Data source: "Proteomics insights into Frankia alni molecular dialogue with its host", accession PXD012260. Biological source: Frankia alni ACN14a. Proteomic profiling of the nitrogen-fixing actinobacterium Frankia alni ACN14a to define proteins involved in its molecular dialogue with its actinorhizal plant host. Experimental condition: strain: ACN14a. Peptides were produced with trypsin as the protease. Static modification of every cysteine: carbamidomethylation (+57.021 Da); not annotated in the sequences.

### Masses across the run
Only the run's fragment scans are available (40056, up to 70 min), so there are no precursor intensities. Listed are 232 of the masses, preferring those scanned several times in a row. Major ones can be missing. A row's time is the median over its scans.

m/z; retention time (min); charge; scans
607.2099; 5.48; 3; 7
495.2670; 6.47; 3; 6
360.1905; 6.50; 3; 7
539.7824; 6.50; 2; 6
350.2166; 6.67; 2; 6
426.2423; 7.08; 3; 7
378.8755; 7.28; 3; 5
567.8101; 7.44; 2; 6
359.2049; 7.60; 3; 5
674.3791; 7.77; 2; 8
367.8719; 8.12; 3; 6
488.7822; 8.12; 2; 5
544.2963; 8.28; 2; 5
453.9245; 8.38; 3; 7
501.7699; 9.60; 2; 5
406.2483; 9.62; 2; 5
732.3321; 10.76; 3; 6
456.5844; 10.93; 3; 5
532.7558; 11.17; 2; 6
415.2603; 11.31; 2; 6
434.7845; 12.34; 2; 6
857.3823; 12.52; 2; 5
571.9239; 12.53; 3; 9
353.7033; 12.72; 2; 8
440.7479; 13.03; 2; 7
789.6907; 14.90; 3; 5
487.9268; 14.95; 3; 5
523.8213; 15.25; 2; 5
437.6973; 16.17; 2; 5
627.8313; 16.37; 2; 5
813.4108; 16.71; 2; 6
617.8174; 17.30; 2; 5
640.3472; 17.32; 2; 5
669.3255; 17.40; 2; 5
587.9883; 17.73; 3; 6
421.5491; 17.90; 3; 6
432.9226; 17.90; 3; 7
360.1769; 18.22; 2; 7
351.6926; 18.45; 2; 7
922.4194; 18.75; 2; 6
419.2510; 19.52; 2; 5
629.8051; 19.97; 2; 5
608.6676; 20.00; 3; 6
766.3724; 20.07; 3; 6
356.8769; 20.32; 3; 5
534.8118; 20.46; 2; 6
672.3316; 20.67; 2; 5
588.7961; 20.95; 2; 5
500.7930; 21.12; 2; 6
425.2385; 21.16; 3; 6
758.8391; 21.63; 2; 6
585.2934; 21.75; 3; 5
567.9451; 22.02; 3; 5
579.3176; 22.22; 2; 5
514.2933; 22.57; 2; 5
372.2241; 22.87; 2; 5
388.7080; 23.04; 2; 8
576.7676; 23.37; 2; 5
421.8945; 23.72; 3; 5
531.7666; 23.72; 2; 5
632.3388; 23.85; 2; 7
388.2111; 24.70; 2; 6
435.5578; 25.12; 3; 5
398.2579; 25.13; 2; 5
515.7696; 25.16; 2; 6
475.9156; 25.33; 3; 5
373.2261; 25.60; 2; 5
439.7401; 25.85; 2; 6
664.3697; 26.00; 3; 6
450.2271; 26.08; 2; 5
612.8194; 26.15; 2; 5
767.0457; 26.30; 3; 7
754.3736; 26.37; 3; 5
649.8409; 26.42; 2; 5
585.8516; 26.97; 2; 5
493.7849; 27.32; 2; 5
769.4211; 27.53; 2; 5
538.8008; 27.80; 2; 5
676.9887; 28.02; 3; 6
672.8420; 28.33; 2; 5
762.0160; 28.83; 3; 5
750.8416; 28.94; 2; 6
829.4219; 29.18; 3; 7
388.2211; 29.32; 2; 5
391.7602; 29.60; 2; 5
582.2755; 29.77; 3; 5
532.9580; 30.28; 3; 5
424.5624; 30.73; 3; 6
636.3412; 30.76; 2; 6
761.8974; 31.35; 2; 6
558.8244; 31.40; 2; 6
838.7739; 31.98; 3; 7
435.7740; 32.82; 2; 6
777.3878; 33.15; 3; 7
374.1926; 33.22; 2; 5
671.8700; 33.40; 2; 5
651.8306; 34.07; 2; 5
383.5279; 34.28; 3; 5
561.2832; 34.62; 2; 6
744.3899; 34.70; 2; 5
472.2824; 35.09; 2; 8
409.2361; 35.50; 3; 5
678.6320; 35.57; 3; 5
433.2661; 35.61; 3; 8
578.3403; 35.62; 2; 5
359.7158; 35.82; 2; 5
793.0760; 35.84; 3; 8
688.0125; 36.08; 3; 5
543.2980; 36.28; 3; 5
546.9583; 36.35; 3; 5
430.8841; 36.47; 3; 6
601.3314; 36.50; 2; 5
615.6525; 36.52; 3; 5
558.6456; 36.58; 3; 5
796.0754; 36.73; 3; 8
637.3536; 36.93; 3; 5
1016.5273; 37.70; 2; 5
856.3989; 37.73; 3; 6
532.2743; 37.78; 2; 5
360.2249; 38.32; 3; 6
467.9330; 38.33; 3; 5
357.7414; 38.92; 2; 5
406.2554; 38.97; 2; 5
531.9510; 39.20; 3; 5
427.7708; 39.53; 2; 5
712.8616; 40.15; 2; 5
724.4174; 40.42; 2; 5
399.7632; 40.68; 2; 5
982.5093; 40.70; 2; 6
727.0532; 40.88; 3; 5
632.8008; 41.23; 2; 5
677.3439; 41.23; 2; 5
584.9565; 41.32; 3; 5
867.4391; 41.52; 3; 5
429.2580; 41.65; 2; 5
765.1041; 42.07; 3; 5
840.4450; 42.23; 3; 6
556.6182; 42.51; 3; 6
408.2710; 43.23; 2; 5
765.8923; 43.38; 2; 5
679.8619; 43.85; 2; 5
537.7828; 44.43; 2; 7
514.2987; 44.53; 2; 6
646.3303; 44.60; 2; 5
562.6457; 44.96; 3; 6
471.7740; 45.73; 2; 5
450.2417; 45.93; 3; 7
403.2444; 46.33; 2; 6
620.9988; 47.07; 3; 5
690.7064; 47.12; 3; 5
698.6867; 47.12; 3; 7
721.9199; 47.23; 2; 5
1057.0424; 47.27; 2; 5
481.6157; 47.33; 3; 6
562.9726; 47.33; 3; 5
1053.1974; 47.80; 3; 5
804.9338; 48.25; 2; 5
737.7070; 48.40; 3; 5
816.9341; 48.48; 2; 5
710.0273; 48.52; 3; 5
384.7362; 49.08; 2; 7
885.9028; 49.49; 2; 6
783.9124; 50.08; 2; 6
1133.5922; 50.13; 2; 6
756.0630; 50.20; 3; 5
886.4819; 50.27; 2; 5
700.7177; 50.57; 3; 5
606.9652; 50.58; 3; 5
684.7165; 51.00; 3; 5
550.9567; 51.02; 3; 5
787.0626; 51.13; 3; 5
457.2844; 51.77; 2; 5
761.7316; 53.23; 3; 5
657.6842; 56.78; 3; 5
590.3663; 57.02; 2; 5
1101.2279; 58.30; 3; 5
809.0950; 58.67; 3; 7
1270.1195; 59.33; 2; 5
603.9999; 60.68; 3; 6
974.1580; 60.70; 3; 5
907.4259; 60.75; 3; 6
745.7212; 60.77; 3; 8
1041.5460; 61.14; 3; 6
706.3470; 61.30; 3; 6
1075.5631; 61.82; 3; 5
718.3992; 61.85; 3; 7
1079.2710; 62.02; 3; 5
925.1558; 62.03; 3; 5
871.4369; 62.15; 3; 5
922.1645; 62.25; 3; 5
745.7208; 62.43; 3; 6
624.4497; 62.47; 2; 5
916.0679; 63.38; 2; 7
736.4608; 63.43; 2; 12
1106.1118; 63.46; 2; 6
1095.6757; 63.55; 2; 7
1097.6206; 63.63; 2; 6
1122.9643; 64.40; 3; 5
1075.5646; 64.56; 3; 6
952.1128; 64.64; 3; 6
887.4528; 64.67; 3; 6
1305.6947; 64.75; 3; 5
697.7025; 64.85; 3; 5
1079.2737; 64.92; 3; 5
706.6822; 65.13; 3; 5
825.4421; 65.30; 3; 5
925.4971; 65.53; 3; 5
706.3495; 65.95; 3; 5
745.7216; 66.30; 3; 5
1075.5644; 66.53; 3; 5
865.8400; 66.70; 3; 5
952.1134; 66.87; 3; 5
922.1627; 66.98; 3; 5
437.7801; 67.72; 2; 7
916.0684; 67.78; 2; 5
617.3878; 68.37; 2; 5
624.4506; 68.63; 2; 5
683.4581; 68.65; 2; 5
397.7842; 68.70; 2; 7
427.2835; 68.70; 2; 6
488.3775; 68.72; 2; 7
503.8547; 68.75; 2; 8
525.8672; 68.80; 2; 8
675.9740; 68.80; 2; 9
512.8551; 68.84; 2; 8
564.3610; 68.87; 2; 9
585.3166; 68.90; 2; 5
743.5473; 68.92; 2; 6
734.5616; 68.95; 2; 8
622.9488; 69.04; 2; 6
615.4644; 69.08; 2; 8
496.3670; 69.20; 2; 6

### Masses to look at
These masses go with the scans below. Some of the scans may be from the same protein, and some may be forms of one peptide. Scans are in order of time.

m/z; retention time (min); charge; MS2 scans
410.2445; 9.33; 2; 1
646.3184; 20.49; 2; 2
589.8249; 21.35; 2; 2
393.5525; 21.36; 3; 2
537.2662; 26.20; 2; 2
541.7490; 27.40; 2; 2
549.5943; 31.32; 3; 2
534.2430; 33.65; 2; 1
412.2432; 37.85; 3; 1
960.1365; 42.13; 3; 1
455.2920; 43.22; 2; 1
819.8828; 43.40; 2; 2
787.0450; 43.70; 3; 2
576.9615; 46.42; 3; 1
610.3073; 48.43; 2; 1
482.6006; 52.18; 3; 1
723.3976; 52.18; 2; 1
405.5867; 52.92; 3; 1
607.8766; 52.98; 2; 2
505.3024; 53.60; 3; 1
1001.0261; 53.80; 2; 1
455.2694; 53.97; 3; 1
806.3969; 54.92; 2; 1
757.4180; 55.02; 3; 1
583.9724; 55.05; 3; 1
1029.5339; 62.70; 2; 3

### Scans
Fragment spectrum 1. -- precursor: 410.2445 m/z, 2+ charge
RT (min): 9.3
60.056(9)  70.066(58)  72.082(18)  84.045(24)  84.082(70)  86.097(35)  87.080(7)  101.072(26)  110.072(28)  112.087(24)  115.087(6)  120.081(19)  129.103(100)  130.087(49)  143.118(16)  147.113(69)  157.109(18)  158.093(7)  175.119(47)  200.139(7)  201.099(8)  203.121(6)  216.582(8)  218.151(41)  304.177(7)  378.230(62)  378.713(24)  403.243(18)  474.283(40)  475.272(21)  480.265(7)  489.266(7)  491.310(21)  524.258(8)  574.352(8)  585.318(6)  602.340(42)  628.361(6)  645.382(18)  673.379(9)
Ion assignments: 129.103 -> y1-H2O; 84.082 -> imm K-NH3; 147.113 -> y1; 130.087 -> y1-NH3; 602.340 -> b5; 218.151 -> y2; 474.283 -> b4; 101.072 -> imm Q; 84.045 -> imm Q-NH3; 112.087 -> imm R-NH3; 120.081 -> imm F; 72.082 -> imm V; 403.243 -> b3; 645.382 -> a6; 673.379 -> b6; 304.177 -> b2; 200.139 -> y2-H2O; 585.318 -> b5-NH3
Possible sequences:
- RFVAQAK: 99%
Source protein: Aldehyde dehydrogenase (FRAAL3411, Q0RKA3)

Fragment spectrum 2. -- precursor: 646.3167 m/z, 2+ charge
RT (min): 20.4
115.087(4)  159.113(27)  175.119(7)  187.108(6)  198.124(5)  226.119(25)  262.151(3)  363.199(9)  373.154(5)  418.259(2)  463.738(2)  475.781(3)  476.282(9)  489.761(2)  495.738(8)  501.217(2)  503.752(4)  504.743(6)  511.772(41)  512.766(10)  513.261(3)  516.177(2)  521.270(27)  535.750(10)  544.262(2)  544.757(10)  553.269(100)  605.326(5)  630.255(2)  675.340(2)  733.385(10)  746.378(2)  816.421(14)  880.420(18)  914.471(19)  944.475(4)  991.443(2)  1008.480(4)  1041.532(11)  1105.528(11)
Ion assignments: 553.269 -> y9^2; 521.270 -> y9-CH4SO^2; 159.113 -> a2; 226.119 -> int PQ; 880.420 -> y7; 816.421 -> y7-CH4SO; 1041.532 -> y9-CH4SO; 1105.528 -> y9; 733.385 -> y6; 544.757 -> y9-NH3^2; 476.282 -> y4; 363.199 -> y3; 495.738 -> y8-H2O^2; 175.119 -> y1; 504.743 -> y8^2; 187.108 -> b2; 605.326 -> y5; 198.124 -> int PQ-CO; 373.154 -> int PQM(ox); 1008.480 -> y8; 944.475 -> y8-CH4SO; 262.151 -> y2; 544.262 -> y9-H2O^2; 630.255 -> int PQM(ox)QE; 991.443 -> y8-NH3; 501.217 -> int PQM(ox)Q
Possible sequences:
- SVPQM(ox)QEITSR: 99%
Source protein: Nucleotide-binding protein (FRAAL6506, Q0RBQ5)

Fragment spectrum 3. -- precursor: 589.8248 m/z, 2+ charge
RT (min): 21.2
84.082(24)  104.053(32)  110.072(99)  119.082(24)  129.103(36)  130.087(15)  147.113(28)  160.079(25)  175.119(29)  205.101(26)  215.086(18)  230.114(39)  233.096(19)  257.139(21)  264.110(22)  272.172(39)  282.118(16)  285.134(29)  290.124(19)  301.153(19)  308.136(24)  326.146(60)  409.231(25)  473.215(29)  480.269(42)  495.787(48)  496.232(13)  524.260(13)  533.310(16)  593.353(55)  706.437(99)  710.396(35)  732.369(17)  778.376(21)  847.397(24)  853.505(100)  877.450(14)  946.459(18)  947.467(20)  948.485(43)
Ion assignments: 853.505 -> y7; 110.072 -> imm H; 706.437 -> y6; 326.146 -> b3; 593.353 -> y5; 495.787 -> y8^2; 480.269 -> y4; 272.172 -> y2; 473.215 -> b4; 175.119 -> y1; 285.134 -> int HF; 409.231 -> y3; 308.136 -> b3-H2O; 257.139 -> int HF-CO
Possible sequences:
- STHFLLAHPR: 99%
Source protein: Nucleotide-binding protein (FRAAL6506, Q0RBQ5)

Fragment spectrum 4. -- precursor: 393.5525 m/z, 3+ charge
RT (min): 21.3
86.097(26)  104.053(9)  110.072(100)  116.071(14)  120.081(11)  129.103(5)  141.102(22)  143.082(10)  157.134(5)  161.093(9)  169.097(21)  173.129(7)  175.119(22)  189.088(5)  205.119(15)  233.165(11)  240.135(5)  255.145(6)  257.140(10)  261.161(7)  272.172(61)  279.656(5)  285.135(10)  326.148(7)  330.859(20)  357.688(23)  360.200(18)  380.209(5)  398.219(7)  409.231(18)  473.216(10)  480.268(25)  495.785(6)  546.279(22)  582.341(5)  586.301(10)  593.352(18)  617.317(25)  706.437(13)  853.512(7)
The same neutral mass as scan 3, in a different charge state and at about the same time. Recurring here: scan 3's y1, y2, y3, y4, y5, y6, y7 and y8^2.
Ion assignments: 110.072 -> imm H; 272.172 -> y2; 86.097 -> imm L/I; 480.268 -> y4; 175.119 -> y1; 330.859 -> y8^3; 593.352 -> y5; 409.231 -> y3; 205.119 -> y3^2; 706.437 -> y6; 233.165 -> int FL-CO; 120.081 -> imm F; 257.140 -> int HF-CO; 586.301 -> b5; 285.135 -> int HF; 473.216 -> b4; 161.093 -> a2; 853.512 -> y7; 261.161 -> int FL; 398.219 -> int HFL; 326.148 -> b3; 495.785 -> y8^2; 255.145 -> y2-NH3; 189.088 -> b2
Possible sequences:
- STHFLLAHPR: 99%
Source protein: Nucleotide-binding protein (FRAAL6506, Q0RBQ5)
Looks chimeric with: APAWGGAR/2 at m/z 393.21, with 169.097 -> b2; 240.135 -> b3; 360.200 -> y4; 546.279 -> y5; 617.317 -> y6

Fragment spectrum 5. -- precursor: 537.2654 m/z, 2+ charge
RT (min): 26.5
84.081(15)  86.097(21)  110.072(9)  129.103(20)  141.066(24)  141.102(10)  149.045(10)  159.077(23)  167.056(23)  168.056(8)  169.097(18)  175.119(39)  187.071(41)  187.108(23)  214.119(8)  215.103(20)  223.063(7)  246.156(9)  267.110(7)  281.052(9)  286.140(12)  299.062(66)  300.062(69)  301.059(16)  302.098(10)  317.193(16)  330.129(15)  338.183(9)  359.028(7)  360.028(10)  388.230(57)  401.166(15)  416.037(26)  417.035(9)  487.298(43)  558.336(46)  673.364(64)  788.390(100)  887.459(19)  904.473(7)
Ion assignments: 788.390 -> y8; 673.364 -> y7; 388.230 -> y4; 558.336 -> y6; 487.298 -> y5; 187.071 -> b2; 175.119 -> y1; 159.077 -> a2; 187.108 -> int DV-CO; 215.103 -> int DV; 887.459 -> y9; 317.193 -> y3; 330.129 -> int DVD; 401.166 -> b4; 286.140 -> b3; 302.098 -> int DDA; 246.156 -> y2; 214.119 -> int AAA
Possible sequences:
- ADVDDAVAAAR: 99%
Source protein: Aldehyde dehydrogenase (FRAAL3411, Q0RKA3)

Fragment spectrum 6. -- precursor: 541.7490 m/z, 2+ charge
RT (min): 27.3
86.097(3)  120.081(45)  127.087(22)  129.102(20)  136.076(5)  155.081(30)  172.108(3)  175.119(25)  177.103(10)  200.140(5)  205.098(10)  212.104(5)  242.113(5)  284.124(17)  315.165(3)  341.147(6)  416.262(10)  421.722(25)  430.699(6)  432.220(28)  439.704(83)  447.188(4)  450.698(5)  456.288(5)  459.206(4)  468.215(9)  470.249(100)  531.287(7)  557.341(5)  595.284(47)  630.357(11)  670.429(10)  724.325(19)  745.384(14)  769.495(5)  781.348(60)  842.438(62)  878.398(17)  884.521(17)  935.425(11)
Ion assignments: 439.704 -> y8^2; 781.348 -> y7; 595.284 -> y5; 120.081 -> imm F; 155.081 -> int GP; 432.220 -> y4; 175.119 -> y1; 127.087 -> int GP-CO; 724.325 -> y6; 284.124 -> int PGE; 878.398 -> y8; 935.425 -> y9; 205.098 -> b2; 177.103 -> a2; 468.215 -> y9^2; 341.147 -> int GPGE; 430.699 -> y8-H2O^2; 136.076 -> imm Y; 212.104 -> int GPG; 459.206 -> y9-H2O^2; 447.188 -> int PGEY
Possible sequences:
- FGPGEYGAER: 99%
Source protein: Nucleotide-binding protein (FRAAL6506, Q0RBQ5)
Looks chimeric with: SGPPDVDAAVR/2 at m/z 542.27, with 242.113 -> b3; 416.262 -> y4; 531.287 -> y5; 630.357 -> y6; 745.384 -> y7; 842.438 -> y8

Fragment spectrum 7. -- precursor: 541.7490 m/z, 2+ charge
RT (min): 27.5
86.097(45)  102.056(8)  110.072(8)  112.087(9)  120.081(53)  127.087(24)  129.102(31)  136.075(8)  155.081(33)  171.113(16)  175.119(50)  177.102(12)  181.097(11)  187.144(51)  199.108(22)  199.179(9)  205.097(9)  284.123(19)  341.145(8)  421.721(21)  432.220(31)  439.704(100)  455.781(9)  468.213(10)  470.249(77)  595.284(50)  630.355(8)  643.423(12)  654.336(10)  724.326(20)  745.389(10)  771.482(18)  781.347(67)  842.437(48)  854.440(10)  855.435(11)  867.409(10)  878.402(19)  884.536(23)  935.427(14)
The same precursor as scan 6 and at about the same time. The peaks in common include that scan's y4, y5, y6, y7, y8, y8^2, y9 and y9^2.
Ion assignments: 439.704 -> y8^2; 781.347 -> y7; 120.081 -> imm F; 595.284 -> y5; 175.119 -> y1; 155.081 -> int GP; 432.220 -> y4; 127.087 -> int GP-CO; 724.326 -> y6; 878.402 -> y8; 284.123 -> int PGE; 935.427 -> y9; 177.102 -> a2; 468.213 -> y9^2; 205.097 -> b2; 112.087 -> imm R-NH3; 341.145 -> int GPGE; 102.056 -> imm E; 136.075 -> imm Y
Possible sequences:
- FGPGEYGAER: 99%
Source protein: Nucleotide-binding protein (FRAAL6506, Q0RBQ5)

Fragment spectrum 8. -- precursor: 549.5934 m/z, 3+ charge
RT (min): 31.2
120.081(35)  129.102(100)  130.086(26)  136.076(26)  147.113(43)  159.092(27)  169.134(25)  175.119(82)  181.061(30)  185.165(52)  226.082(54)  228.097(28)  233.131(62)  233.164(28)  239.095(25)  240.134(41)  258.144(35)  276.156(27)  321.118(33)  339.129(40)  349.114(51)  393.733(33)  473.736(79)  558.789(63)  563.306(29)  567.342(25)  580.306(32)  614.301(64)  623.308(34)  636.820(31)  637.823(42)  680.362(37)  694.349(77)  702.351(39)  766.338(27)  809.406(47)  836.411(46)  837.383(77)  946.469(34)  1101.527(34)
Ion assignments: 129.102 -> y1-H2O; 473.736 -> y7^2; 614.301 -> y10-H2O^2; 558.789 -> y9^2; 226.082 -> b2-H2O; 809.406 -> y6; 147.113 -> y1; 702.351 -> y12^2; 680.362 -> y5; 258.144 -> y2-H2O; 946.469 -> y7; 623.308 -> y10^2; 276.156 -> y2; 136.076 -> imm Y; 130.086 -> y1-NH3
Possible sequences:
- ENGTEGLHEYLQEK: 99%
Source protein: Aldehyde dehydrogenase (FRAAL3411, Q0RKA3)

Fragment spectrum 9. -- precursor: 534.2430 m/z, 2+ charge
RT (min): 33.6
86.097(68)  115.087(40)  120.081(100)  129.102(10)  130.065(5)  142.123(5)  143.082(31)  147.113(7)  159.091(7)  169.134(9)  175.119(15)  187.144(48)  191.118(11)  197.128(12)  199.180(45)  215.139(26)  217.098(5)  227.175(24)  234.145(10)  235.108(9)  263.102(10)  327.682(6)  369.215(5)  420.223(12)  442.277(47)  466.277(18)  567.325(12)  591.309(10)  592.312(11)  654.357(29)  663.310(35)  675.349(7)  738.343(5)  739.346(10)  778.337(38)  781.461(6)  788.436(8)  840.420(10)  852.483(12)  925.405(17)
Ion assignments: 120.081 -> imm F; 115.087 -> a2; 778.337 -> y7; 663.310 -> y6; 143.082 -> b2; 925.405 -> y8; 420.223 -> y3; 234.145 -> y2; 129.102 -> y1-H2O; 159.091 -> imm W; 147.113 -> y1
Possible sequences:
- AAFDGGEWSK: 99%
Source protein: Aldehyde dehydrogenase (FRAAL3411, Q0RKA3)

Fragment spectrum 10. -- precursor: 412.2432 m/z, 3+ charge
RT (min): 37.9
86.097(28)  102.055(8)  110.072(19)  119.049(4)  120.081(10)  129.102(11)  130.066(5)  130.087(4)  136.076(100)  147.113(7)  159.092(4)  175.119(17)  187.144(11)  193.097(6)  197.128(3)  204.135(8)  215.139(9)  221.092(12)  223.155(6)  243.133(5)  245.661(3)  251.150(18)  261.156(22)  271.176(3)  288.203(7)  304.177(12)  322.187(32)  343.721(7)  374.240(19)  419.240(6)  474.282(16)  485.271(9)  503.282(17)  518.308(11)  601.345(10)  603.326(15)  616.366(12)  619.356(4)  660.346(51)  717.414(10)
Ion assignments: 322.187 -> b3; 86.097 -> imm L/I; 261.156 -> y3; 374.240 -> y4; 110.072 -> imm H; 251.150 -> b2; 503.282 -> y5; 304.177 -> b3-H2O; 616.366 -> y6; 129.102 -> y1-H2O; 187.144 -> int TL-CO; 518.308 -> b5; 717.414 -> y7; 601.345 -> b6-H2O; 485.271 -> y5-H2O; 215.139 -> int TL; 204.135 -> y2; 102.055 -> imm E; 147.113 -> y1; 419.240 -> b4; 223.155 -> a2; 243.133 -> int LE; 619.356 -> b6; 130.087 -> y1-NH3; 197.128 -> int PV
Possible sequences:
- HLAPVTLELGGK: 99%
Source protein: Aldehyde dehydrogenase (FRAAL3411, Q0RKA3)

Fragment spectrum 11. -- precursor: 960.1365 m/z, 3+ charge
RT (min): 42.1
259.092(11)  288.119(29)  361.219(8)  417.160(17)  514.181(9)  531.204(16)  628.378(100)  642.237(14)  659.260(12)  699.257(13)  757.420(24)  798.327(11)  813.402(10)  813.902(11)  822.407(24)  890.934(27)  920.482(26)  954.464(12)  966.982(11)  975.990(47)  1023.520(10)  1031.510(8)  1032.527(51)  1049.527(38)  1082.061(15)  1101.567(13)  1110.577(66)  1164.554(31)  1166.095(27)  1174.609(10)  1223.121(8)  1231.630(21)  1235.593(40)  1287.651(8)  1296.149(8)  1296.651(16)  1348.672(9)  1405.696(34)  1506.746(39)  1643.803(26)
Ion assignments: 628.378 -> y6; 1110.577 -> y21^2; 1032.527 -> y19^2; 975.990 -> y18^2; 1235.593 -> b12; 1506.746 -> y14; 1049.527 -> y9; 1405.696 -> y13; 1164.554 -> y10; 288.119 -> b3; 890.934 -> y16^2; 1166.095 -> y22-NH3^2; 920.482 -> y8; 1643.803 -> b16; 757.420 -> y7; 822.407 -> b16^2; 1231.630 -> y23^2; 417.160 -> b4; 1296.651 -> y24^2+i; 531.204 -> b5; 1082.061 -> y20^2; 642.237 -> b6-NH3; 699.257 -> b7-NH3; 1101.567 -> y21-H2O^2; 954.464 -> precursor-NH3^3; 659.260 -> b6; 813.902 -> b16-NH3^2; 798.327 -> b8-NH3; 259.092 -> int EE; 966.982 -> y18-H2O^2; 1174.609 -> y22^2; 1023.520 -> y19-H2O^2; 813.402 -> b16-H2O^2; 514.181 -> b5-NH3; 1348.672 -> y12; 1223.121 -> y23-NH3^2; 361.219 -> y3; 1031.510 -> y9-H2O; 1296.149 -> y24^2
Possible sequences:
- TGEENQGVIGLHHTGLADEYEPGLSVR: 99%
Source protein: Nucleotide-binding protein (FRAAL6506, Q0RBQ5)

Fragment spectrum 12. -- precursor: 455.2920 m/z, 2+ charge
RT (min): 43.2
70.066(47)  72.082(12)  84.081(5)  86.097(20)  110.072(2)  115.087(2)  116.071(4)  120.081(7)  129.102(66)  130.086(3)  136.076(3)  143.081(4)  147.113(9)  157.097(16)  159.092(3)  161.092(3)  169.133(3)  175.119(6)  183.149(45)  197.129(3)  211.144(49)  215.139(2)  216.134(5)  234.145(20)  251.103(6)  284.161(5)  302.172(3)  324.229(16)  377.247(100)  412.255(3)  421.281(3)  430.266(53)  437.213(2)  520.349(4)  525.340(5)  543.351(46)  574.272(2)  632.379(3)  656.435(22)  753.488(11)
Ion assignments: 377.247 -> y7^2; 129.102 -> a2; 430.266 -> y4; 211.144 -> int PL; 70.066 -> imm P; 543.351 -> y5; 183.149 -> int PL-CO; 656.435 -> y6; 86.097 -> imm L/I; 234.145 -> y2; 157.097 -> b2; 324.229 -> int PLL; 72.082 -> imm V; 753.488 -> y7; 147.113 -> y1; 284.161 -> int PVS; 216.134 -> y2-H2O; 525.340 -> y5-H2O; 84.081 -> imm K-NH3; 520.349 -> int PLLPV; 197.129 -> int VP; 130.086 -> y1-NH3; 412.255 -> y4-H2O; 421.281 -> int PLLP; 169.133 -> int VP-CO
Possible sequences:
- GVPLLPVSK: 99%
Source protein: Nucleotide-binding protein (FRAAL6506, Q0RBQ5)

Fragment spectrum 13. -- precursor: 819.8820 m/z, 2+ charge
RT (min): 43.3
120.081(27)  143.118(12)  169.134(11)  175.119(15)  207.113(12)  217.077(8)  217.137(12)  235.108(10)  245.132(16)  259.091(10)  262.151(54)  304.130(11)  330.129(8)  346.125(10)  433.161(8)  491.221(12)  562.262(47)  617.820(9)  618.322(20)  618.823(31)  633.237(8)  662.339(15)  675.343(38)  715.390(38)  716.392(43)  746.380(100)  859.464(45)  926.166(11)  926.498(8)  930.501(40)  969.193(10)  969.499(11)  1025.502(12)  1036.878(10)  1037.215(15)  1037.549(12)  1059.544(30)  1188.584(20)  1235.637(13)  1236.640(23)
Ion assignments: 746.380 -> y7; 262.151 -> y2; 562.262 -> y5; 859.464 -> y8; 930.501 -> y9; 675.343 -> y6; 1059.544 -> y10; 120.081 -> imm F; 1188.584 -> y11; 175.119 -> y1; 207.113 -> a2; 491.221 -> y4; 304.130 -> b3-H2O; 259.091 -> int EE; 235.108 -> b2; 346.125 -> int SEE; 330.129 -> int EEA
Possible sequences:
- FSSEEEAIAIANDSR: 99%
Source protein: Aldehyde dehydrogenase (FRAAL3411, Q0RKA3)

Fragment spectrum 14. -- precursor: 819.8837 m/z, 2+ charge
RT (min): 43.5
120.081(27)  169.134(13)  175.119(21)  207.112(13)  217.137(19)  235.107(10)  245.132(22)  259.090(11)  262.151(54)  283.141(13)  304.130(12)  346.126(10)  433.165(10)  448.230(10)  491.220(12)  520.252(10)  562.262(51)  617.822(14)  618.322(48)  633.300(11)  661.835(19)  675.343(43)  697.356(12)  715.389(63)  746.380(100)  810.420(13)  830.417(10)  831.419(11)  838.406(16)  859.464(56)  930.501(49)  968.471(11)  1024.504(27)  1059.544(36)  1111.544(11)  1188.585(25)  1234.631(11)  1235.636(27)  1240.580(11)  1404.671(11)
The same precursor as scan 13 and at about the same time. Recurring here: that scan's y4, y5, y6, y7, y8, y9, y10 and y11.
Ion assignments: 746.380 -> y7; 859.464 -> y8; 262.151 -> y2; 562.262 -> y5; 930.501 -> y9; 675.343 -> y6; 1059.544 -> y10; 120.081 -> imm F; 1188.585 -> y11; 175.119 -> y1; 207.112 -> a2; 491.220 -> y4; 304.130 -> b3-H2O; 1404.671 -> y13; 259.090 -> int EE; 346.126 -> int SEE; 235.107 -> b2
Possible sequences:
- FSSEEEAIAIANDSR: 99%
Source protein: Aldehyde dehydrogenase (FRAAL3411, Q0RKA3)
Looks chimeric with: LMASPLGHDPAVWSR/2 at m/z 818.92, with 245.132 -> b2; 448.230 -> y3; 715.389 -> y6; 830.417 -> y7; 1024.504 -> y9; 1234.631 -> y11

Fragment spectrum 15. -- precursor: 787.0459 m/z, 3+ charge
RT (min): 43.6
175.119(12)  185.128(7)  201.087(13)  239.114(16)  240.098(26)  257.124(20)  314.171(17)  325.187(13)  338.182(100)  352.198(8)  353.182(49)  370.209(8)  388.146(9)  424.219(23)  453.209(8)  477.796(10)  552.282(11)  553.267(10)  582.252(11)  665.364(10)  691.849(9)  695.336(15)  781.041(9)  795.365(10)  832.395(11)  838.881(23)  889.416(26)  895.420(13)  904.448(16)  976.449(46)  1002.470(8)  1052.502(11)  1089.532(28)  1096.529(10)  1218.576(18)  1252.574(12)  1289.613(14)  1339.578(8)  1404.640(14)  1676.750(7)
Ion assignments: 338.182 -> y2; 353.182 -> b3-NH3; 976.449 -> y8; 1089.532 -> y9; 889.416 -> y7; 240.098 -> b2-NH3; 838.881 -> y15^2; 424.219 -> b4-NH3; 257.124 -> b2; 1218.576 -> y10; 314.171 -> int LAE; 239.114 -> b2-H2O; 695.336 -> y5; 1404.640 -> y12; 1289.613 -> y11; 895.420 -> y16^2; 201.087 -> int AE; 175.119 -> y1; 1252.574 -> b12-H2O; 832.395 -> y6; 582.252 -> y4; 552.282 -> b5-H2O; 1052.502 -> b10-H2O; 795.365 -> y14^2; 665.364 -> b6-H2O; 553.267 -> b5-NH3; 781.041 -> precursor-H2O^3; 388.146 -> int SGQD; 370.209 -> b3; 453.209 -> y3; 1002.470 -> b19-H2O^2; 352.198 -> b3-H2O; 1676.750 -> y15; 185.128 -> int LA
Possible sequences:
- QQLAEISGQDAELSGHLEDYR: 99%
Source protein: Nucleotide-binding protein (FRAAL6506, Q0RBQ5)

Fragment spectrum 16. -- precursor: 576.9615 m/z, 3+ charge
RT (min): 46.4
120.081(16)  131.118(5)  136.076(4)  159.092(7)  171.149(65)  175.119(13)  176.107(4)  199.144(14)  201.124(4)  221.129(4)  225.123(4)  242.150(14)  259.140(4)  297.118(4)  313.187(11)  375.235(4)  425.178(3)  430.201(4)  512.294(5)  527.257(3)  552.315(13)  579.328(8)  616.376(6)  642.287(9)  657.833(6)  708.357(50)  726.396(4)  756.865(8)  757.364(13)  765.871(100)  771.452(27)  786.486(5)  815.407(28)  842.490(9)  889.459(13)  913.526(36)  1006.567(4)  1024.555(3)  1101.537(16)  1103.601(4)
Ion assignments: 765.871 -> y13^2; 171.149 -> a2; 708.357 -> y12^2; 815.407 -> y14^2; 120.081 -> imm F; 1101.537 -> y9; 199.144 -> b2; 889.459 -> y7; 175.119 -> y1; 757.364 -> y13-NH3^2; 756.865 -> y13-H2O^2; 579.328 -> y5; 657.833 -> y11^2; 259.140 -> y2-NH3; 136.076 -> imm Y; 726.396 -> y6; 430.201 -> int DTGR; 375.235 -> y3; 201.124 -> int VT
Possible sequences:
- VVDTGRPDYFGFVTR: 99%
Source protein: Aldehyde dehydrogenase (FRAAL3411, Q0RKA3)
Looks chimeric with: IQAAPVLWTR/2 at m/z 577.84, with 242.150 -> b2; 313.187 -> b3; 771.452 -> y6; 842.490 -> y7; 913.526 -> y8

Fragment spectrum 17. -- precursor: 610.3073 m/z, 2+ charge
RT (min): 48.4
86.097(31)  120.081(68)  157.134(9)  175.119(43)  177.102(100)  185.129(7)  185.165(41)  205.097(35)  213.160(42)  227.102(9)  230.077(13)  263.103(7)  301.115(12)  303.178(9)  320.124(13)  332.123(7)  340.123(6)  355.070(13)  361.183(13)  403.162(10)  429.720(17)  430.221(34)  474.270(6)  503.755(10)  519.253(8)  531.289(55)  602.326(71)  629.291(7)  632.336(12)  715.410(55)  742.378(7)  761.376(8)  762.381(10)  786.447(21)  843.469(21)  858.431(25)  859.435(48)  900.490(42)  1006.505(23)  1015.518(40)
Ion assignments: 177.102 -> a2; 602.326 -> y6; 120.081 -> imm F; 715.410 -> y7; 531.289 -> y5; 859.435 -> b10; 175.119 -> y1; 900.490 -> y10; 1015.518 -> y11; 205.097 -> b2; 86.097 -> imm L/I; 843.469 -> y9; 786.447 -> y8; 320.124 -> b3; 361.183 -> y3; 230.077 -> int DGG; 301.115 -> int DGGA; 157.134 -> int AL-CO; 263.103 -> int FD; 185.129 -> int AL; 474.270 -> y4
Possible sequences:
- GFDGGALAGLADR: 99%
Source protein: Nucleotide-binding protein (FRAAL6506, Q0RBQ5)
Looks chimeric with: IVFPELSEQR/2 at m/z 609.33, with 213.160 -> b2; 303.178 -> y2; 519.253 -> y4; 632.336 -> y5; 761.376 -> y6; 858.431 -> y7

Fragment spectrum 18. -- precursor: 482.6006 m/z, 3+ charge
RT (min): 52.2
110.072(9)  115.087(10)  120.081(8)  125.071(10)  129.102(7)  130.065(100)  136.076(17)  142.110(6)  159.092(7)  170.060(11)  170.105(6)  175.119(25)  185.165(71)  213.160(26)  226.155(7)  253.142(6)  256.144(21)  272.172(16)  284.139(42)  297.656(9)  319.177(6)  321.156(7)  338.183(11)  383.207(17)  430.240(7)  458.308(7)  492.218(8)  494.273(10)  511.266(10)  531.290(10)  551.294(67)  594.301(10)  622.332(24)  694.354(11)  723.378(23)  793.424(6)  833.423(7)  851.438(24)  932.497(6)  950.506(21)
Ion assignments: 185.165 -> a2; 551.294 -> y5; 284.139 -> int PW; 213.160 -> b2; 175.119 -> y1; 622.332 -> y6; 851.438 -> y8; 723.378 -> y7; 256.144 -> int PW-CO; 950.506 -> y9; 136.076 -> imm Y; 383.207 -> int PWV; 338.183 -> y2; 494.273 -> y4; 511.266 -> int PWVQ; 833.423 -> y8-H2O; 159.092 -> imm W; 321.156 -> y2-NH3; 932.497 -> y9-H2O
Possible sequences:
- VLPWVQTAGGVYR: 99%
Source protein: Nucleotide-binding protein (FRAAL6506, Q0RBQ5)
Looks chimeric with: AAGVGWIVYTSAPR/3 at m/z 483.26, with 272.172 -> y2; 430.240 -> y4; 531.290 -> y5; 694.354 -> y6; 793.424 -> y7

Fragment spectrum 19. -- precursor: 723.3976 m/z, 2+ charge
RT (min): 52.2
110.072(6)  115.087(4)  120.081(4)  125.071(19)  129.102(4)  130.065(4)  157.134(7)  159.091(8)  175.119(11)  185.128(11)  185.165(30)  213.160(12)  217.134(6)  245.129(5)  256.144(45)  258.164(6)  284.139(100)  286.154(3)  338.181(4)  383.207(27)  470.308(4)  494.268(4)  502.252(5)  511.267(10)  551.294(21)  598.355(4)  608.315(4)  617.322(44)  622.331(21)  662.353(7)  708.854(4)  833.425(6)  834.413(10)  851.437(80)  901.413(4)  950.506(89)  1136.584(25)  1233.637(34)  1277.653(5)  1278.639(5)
Same neutral mass as scan 18, at another charge and at about the same time. Shared peaks include scan 18's b2, y1, y2, y4, y5, y6, y8 and y9.
Ion assignments: 284.139 -> int PW; 950.506 -> y9; 851.437 -> y8; 256.144 -> int PW-CO; 617.322 -> y11^2; 1233.637 -> y11; 185.165 -> a2; 383.207 -> int PWV; 1136.584 -> y10; 551.294 -> y5; 622.331 -> y6; 213.160 -> b2; 175.119 -> y1; 834.413 -> y8-NH3; 511.267 -> int PWVQ; 159.091 -> imm W; 833.425 -> y8-H2O; 494.268 -> y4; 608.315 -> y11-H2O^2; 338.181 -> y2; 286.154 -> int WV
Possible sequences:
- VLPWVQTAGGVYR: 99%
Source protein: Nucleotide-binding protein (FRAAL6506, Q0RBQ5)

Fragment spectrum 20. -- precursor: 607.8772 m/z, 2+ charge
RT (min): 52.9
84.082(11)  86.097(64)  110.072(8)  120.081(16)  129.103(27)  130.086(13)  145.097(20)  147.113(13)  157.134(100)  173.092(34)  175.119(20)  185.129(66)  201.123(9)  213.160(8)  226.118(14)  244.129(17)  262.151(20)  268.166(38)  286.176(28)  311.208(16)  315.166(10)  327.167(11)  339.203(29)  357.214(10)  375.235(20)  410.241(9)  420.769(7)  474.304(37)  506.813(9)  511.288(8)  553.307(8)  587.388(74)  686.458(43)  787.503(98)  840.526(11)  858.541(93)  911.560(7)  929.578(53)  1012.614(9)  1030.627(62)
Ion assignments: 157.134 -> a2; 787.503 -> y7; 858.541 -> y8; 587.388 -> y5; 185.129 -> b2; 86.097 -> imm L/I; 1030.627 -> y10; 929.578 -> y9; 686.458 -> y6; 268.166 -> b3-H2O; 474.304 -> y4; 173.092 -> int TA; 339.203 -> b4-H2O; 286.176 -> b3; 145.097 -> int TA-CO; 262.151 -> y2; 375.235 -> y3; 175.119 -> y1; 244.129 -> int TAA; 226.118 -> int TAA-H2O; 840.526 -> b9; 357.214 -> b4; 201.123 -> int TV; 1012.614 -> y10-H2O; 506.813 -> y10-H2O^2; 410.241 -> b5-H2O; 511.288 -> b6-H2O; 213.160 -> int VL; 420.769 -> y8-H2O^2; 911.560 -> y9-H2O
Possible sequences:
- ALTAATVLVLSR: 99%
Source protein: Nucleotide-binding protein (FRAAL6506, Q0RBQ5)

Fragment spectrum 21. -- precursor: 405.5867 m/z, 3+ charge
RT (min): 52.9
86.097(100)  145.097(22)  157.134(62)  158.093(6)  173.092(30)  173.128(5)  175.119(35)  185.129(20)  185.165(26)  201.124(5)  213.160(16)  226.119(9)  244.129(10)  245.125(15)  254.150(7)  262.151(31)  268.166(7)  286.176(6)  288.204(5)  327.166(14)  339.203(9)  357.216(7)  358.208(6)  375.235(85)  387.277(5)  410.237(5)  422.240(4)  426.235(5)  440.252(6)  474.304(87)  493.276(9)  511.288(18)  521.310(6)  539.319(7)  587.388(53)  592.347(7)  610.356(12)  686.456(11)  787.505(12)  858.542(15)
Same neutral mass as scan 20, at another charge and at about the same time. Recurring here: scan 20's y1, y2, y3, y4, y5, y6, y7 and y8.
Ion assignments: 86.097 -> imm L/I; 474.304 -> y4; 375.235 -> y3; 157.134 -> a2; 587.388 -> y5; 175.119 -> y1; 262.151 -> y2; 173.092 -> int TA; 185.165 -> int VL-CO; 145.097 -> int TA-CO; 185.129 -> b2; 511.288 -> b6-H2O; 213.160 -> int VL; 245.125 -> y2-NH3; 858.542 -> y8; 787.505 -> y7; 610.356 -> b7-H2O; 686.456 -> y6; 244.129 -> int TAA; 339.203 -> b4-H2O; 226.119 -> int TAA-H2O; 268.166 -> b3-H2O; 357.216 -> b4; 286.176 -> b3; 358.208 -> y3-NH3; 158.093 -> y1-NH3; 201.124 -> int TV; 410.237 -> b5-H2O; 173.128 -> int TV-CO
Possible sequences:
- ALTAATVLVLSR: 99%
Source protein: Nucleotide-binding protein (FRAAL6506, Q0RBQ5)

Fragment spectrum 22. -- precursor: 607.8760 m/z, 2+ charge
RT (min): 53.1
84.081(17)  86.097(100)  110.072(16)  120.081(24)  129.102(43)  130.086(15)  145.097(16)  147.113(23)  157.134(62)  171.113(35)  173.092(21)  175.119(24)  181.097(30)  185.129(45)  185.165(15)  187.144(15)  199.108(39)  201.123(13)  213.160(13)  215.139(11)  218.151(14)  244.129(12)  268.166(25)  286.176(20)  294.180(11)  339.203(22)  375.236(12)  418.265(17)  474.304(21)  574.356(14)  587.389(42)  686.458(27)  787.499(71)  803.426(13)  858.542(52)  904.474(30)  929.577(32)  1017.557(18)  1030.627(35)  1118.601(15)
Same neutral mass as scan 21, at another charge and at about the same time. Recurring here: that scan's b3, y1, y3, y4, y5, y6, y7 and y8.
Ion assignments: 86.097 -> imm L/I; 787.499 -> y7; 157.134 -> a2; 858.542 -> y8; 185.129 -> b2; 587.389 -> y5; 1030.627 -> y10; 929.577 -> y9; 686.458 -> y6; 268.166 -> b3-H2O; 175.119 -> y1; 339.203 -> b4-H2O; 173.092 -> int TA; 474.304 -> y4; 286.176 -> b3; 145.097 -> int TA-CO; 185.165 -> int VL-CO; 187.144 -> int LT-CO; 213.160 -> int VL; 201.123 -> int TV; 375.236 -> y3; 244.129 -> int TAA; 215.139 -> int LT
Possible sequences:
- ALTAATVLVLSR: 99%
Source protein: Nucleotide-binding protein (FRAAL6506, Q0RBQ5)

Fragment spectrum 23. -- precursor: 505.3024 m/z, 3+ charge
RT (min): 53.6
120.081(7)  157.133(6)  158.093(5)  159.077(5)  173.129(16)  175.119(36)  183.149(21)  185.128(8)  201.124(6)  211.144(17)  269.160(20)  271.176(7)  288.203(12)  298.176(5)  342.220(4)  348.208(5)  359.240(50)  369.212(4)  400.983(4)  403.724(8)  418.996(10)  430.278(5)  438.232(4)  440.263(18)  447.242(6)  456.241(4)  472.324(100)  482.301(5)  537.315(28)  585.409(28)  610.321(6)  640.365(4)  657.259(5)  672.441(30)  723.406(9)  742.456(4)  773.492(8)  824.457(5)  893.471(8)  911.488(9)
Ion assignments: 472.324 -> y4; 359.240 -> y3; 175.119 -> y1; 672.441 -> y6; 585.409 -> y5; 183.149 -> a2; 211.144 -> b2; 173.129 -> int IS-CO; 288.203 -> y2; 723.406 -> b8-H2O; 911.488 -> b10-H2O; 773.492 -> y7; 185.128 -> int LA; 271.176 -> y2-NH3; 201.124 -> int IS; 157.133 -> int LA-CO; 824.457 -> b9-H2O; 158.093 -> y1-NH3; 482.301 -> b5; 298.176 -> int PIS; 159.077 -> int SA; 369.212 -> int PISA; 640.365 -> b7
Possible sequences:
- IPISATGTTSILALR: 99%
Source protein: Nucleotide-binding protein (FRAAL6506, Q0RBQ5)

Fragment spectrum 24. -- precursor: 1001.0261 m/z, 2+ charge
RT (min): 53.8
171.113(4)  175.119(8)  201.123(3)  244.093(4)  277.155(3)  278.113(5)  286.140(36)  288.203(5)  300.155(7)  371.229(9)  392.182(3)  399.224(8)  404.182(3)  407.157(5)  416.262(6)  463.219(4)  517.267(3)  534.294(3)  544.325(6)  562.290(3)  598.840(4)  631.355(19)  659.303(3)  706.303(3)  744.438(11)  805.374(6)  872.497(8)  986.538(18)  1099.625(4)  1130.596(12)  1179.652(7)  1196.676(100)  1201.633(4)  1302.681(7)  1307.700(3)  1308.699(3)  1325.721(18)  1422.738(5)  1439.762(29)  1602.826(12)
Ion assignments: 1196.676 -> y10; 286.140 -> b3; 1439.762 -> y12; 631.355 -> y5; 986.538 -> y8; 1325.721 -> y11; 1602.826 -> y13; 744.438 -> y6; 371.229 -> a4; 175.119 -> y1; 872.497 -> y7; 399.224 -> b4; 1179.652 -> y10-NH3; 300.155 -> int ADL; 805.374 -> b7; 416.262 -> y3; 544.325 -> y4; 1422.738 -> y12-NH3; 288.203 -> y2; 278.113 -> int YN; 407.157 -> int YNE; 244.093 -> int NE; 598.840 -> y10^2; 1099.625 -> y9; 463.219 -> int ADLY; 171.113 -> b2; 201.123 -> int LS; 392.182 -> int DLY; 562.290 -> b5; 534.294 -> a5; 1308.699 -> y11-NH3; 1307.700 -> y11-H2O; 277.155 -> int LY; 659.303 -> b6-NH3
Possible sequences:
- VADLYNEPINQLSQQLR: 99%
Source protein: Nucleotide-binding protein (FRAAL6506, Q0RBQ5)

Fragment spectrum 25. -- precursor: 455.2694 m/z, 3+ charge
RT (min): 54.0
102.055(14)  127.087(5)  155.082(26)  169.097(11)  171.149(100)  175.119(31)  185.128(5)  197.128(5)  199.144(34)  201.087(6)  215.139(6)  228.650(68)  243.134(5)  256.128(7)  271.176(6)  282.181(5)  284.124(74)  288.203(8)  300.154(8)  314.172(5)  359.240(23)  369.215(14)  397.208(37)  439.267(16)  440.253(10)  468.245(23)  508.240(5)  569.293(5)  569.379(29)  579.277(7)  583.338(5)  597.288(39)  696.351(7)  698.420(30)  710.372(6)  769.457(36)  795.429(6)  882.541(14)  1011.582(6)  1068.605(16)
Ion assignments: 171.149 -> a2; 284.124 -> int PGE; 228.650 -> y4^2; 597.288 -> int PGELAE; 397.208 -> int PGEL; 769.457 -> y7; 199.144 -> b2; 175.119 -> y1; 698.420 -> y6; 569.379 -> y5; 155.082 -> int PG; 468.245 -> int PGELA; 359.240 -> y3; 1068.605 -> y10; 439.267 -> y4-NH3; 102.055 -> imm E; 882.541 -> y8; 169.097 -> int PA; 300.154 -> int GEL; 288.203 -> y2; 215.139 -> int EL-CO; 201.087 -> int AE; 1011.582 -> y9; 271.176 -> y2-NH3; 795.429 -> b8; 127.087 -> int PG-CO; 314.172 -> int ELA; 583.338 -> y11^2; 185.128 -> int LA; 282.181 -> int LPA; 197.128 -> int VP; 243.134 -> int EL
Possible sequences:
- VVPGELAELPALR: 99%
Source protein: Nucleotide-binding protein (FRAAL6506, Q0RBQ5)

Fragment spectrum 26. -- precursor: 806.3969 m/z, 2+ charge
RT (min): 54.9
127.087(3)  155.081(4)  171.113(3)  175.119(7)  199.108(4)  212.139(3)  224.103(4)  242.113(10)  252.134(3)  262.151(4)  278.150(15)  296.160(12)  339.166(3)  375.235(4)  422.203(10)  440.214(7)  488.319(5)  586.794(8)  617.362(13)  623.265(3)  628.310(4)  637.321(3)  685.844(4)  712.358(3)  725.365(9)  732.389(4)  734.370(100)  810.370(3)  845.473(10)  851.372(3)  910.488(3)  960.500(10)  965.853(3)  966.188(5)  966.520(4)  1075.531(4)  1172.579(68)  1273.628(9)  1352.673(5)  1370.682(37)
Ion assignments: 734.370 -> y13^2; 1172.579 -> y10; 1370.682 -> y12; 278.150 -> int PPT-H2O; 617.362 -> y5; 296.160 -> int PPT; 845.473 -> y7; 422.203 -> b5-H2O; 242.113 -> b3; 960.500 -> y8; 1273.628 -> y11; 725.365 -> y13-H2O^2; 586.794 -> y10^2; 440.214 -> b5; 175.119 -> y1; 1352.673 -> y12-H2O; 488.319 -> y4; 262.151 -> y2; 199.108 -> int PT; 732.389 -> y6; 155.081 -> int GP; 628.310 -> y11-H2O^2; 1075.531 -> y9; 685.844 -> y12^2; 224.103 -> b3-H2O; 375.235 -> y3; 171.113 -> int PT-CO; 339.166 -> b4; 637.321 -> y11^2; 127.087 -> int GP-CO; 623.265 -> int PPTPDD; 252.134 -> int GPP
Possible sequences:
- SGPPTPDDLDELLSR: 99%
Source protein: Nucleotide-binding protein (FRAAL6506, Q0RBQ5)

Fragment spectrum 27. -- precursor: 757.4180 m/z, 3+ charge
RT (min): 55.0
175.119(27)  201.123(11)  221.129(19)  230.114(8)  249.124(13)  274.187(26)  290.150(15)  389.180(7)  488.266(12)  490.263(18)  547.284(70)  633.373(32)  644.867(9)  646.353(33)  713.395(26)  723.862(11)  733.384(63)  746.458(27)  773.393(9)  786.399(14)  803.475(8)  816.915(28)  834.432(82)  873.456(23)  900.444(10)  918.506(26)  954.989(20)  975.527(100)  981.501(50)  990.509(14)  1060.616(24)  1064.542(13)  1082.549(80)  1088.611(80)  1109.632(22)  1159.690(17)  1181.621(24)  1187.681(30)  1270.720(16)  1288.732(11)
Ion assignments: 975.527 -> b9; 834.432 -> y8; 1088.611 -> b10; 1082.549 -> y10; 547.284 -> y5; 733.384 -> y7; 981.501 -> y9; 646.353 -> y6; 633.373 -> b5; 1187.681 -> b11; 746.458 -> b6; 175.119 -> y1; 274.187 -> y2; 918.506 -> b8; 1060.616 -> a10; 1181.621 -> y11; 221.129 -> int TF-CO; 490.263 -> y4; 1159.690 -> a11; 1270.720 -> b12-H2O; 1064.542 -> y10-H2O; 249.124 -> int TF; 488.266 -> b9^2; 201.123 -> int VT; 1288.732 -> b12; 644.867 -> b12^2; 803.475 -> b7
Possible sequences:
- RLTYVLGDGLVTFTSVGSEVR as its M+1 isotope: 90%
Source protein: Nucleotide-binding protein (FRAAL6506, Q0RBQ5)

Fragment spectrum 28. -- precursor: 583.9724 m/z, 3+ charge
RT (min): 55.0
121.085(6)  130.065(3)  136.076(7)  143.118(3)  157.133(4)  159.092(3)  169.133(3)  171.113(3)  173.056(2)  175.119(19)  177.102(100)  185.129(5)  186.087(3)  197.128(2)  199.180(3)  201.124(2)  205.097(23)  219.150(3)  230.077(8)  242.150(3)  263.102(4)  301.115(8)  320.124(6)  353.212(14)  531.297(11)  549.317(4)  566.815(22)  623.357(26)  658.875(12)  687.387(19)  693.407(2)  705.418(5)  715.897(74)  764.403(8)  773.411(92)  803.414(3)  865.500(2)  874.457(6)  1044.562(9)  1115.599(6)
Against scan 17, the neutral mass is about 530.30 Da heavier. Recurring here: that scan's b2, b3 and y1.
Ion assignments: 177.102 -> a2; 773.411 -> y15^2; 715.897 -> y14^2; 623.357 -> y11^2; 205.097 -> b2; 566.815 -> y10^2; 175.119 -> y1; 687.387 -> y13^2; 353.212 -> y5^2; 658.875 -> y12^2; 531.297 -> y9^2; 1044.562 -> y9-NH3; 764.403 -> y15-H2O^2; 301.115 -> int DGGA; 230.077 -> int DGG; 1115.599 -> y10-NH3; 874.457 -> y7-NH3; 320.124 -> b3; 705.418 -> y5; 185.129 -> int AL; 549.317 -> y4; 263.102 -> int FD; 157.133 -> int AL-CO; 242.150 -> int GAL; 803.414 -> y6-NH3; 186.087 -> int GGA; 171.113 -> int GL; 143.118 -> int GL-CO; 173.056 -> int DG
Possible sequences:
- GFDGGALAGLADRFVQR: 99%
Source protein: Nucleotide-binding protein (FRAAL6506, Q0RBQ5)

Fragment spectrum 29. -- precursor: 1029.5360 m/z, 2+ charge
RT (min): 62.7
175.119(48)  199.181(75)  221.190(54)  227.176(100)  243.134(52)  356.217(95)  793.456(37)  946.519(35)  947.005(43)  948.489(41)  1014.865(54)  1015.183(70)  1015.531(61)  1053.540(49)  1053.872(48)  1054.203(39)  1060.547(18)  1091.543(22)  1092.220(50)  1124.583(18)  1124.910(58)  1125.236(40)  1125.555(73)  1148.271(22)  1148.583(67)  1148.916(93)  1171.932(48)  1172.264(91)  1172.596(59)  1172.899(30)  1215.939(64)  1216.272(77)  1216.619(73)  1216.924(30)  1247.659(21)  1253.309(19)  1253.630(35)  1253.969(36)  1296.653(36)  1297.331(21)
Ion assignments: -
Possible sequences: no reliable match

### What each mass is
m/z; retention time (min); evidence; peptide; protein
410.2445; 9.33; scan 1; RFVAQAK; Aldehyde dehydrogenase (Q0RKA3)
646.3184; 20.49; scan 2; SVPQM(ox)QEITSR; Nucleotide-binding protein (Q0RBQ5)
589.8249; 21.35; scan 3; STHFLLAHPR; Nucleotide-binding protein (Q0RBQ5)
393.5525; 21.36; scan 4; STHFLLAHPR; Nucleotide-binding protein (Q0RBQ5)
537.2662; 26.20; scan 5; ADVDDAVAAAR; Aldehyde dehydrogenase (Q0RKA3)
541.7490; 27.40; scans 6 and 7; FGPGEYGAER; Nucleotide-binding protein (Q0RBQ5)
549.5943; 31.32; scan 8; ENGTEGLHEYLQEK; Aldehyde dehydrogenase (Q0RKA3)
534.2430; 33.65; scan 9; AAFDGGEWSK; Aldehyde dehydrogenase (Q0RKA3)
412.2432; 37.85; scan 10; HLAPVTLELGGK; Aldehyde dehydrogenase (Q0RKA3)
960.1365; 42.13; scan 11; TGEENQGVIGLHHTGLADEYEPGLSVR; Nucleotide-binding protein (Q0RBQ5)
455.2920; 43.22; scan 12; GVPLLPVSK; Nucleotide-binding protein (Q0RBQ5)
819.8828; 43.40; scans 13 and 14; FSSEEEAIAIANDSR; Aldehyde dehydrogenase (Q0RKA3)
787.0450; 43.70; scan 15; QQLAEISGQDAELSGHLEDYR; Nucleotide-binding protein (Q0RBQ5)
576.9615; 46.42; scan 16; VVDTGRPDYFGFVTR; Aldehyde dehydrogenase (Q0RKA3)
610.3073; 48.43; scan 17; GFDGGALAGLADR; Nucleotide-binding protein (Q0RBQ5)
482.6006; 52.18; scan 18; VLPWVQTAGGVYR; Nucleotide-binding protein (Q0RBQ5)
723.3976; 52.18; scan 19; VLPWVQTAGGVYR; Nucleotide-binding protein (Q0RBQ5)
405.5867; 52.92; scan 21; ALTAATVLVLSR; Nucleotide-binding protein (Q0RBQ5)
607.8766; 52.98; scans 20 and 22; ALTAATVLVLSR; Nucleotide-binding protein (Q0RBQ5)
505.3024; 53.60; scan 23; IPISATGTTSILALR; Nucleotide-binding protein (Q0RBQ5)
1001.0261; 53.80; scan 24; VADLYNEPINQLSQQLR; Nucleotide-binding protein (Q0RBQ5)
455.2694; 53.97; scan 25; VVPGELAELPALR; Nucleotide-binding protein (Q0RBQ5)
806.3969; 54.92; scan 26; SGPPTPDDLDELLSR; Nucleotide-binding protein (Q0RBQ5)
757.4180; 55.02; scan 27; RLTYVLGDGLVTFTSVGSEVR as its M+1 isotope; Nucleotide-binding protein (Q0RBQ5)
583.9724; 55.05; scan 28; GFDGGALAGLADRFVQR; Nucleotide-binding protein (Q0RBQ5)
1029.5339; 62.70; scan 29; unknown; -

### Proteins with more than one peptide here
- Scans 1, 5, 8, 9, 10, 13, 14 and 16: 7 peptides of Aldehyde dehydrogenase (FRAAL3411, Q0RKA3). These scans cover residues 40-60, 124-138, 242-253, 336-342, 391-405 and 457-470 of its 487 residues.
- Scans 2, 3, 4, 6, 7, 11, 12, 15, 17, 18, 19, 20, 21, 22, 23, 24, 25, 26, 27 and 28: 15 peptides of Nucleotide-binding protein (FRAAL6506, Q0RBQ5). These scans cover residues 42-52, 57-69, 73-123, 152-161, 190-222, 278-294, 330-344, 347-356 and 387-437 of its 475 residues.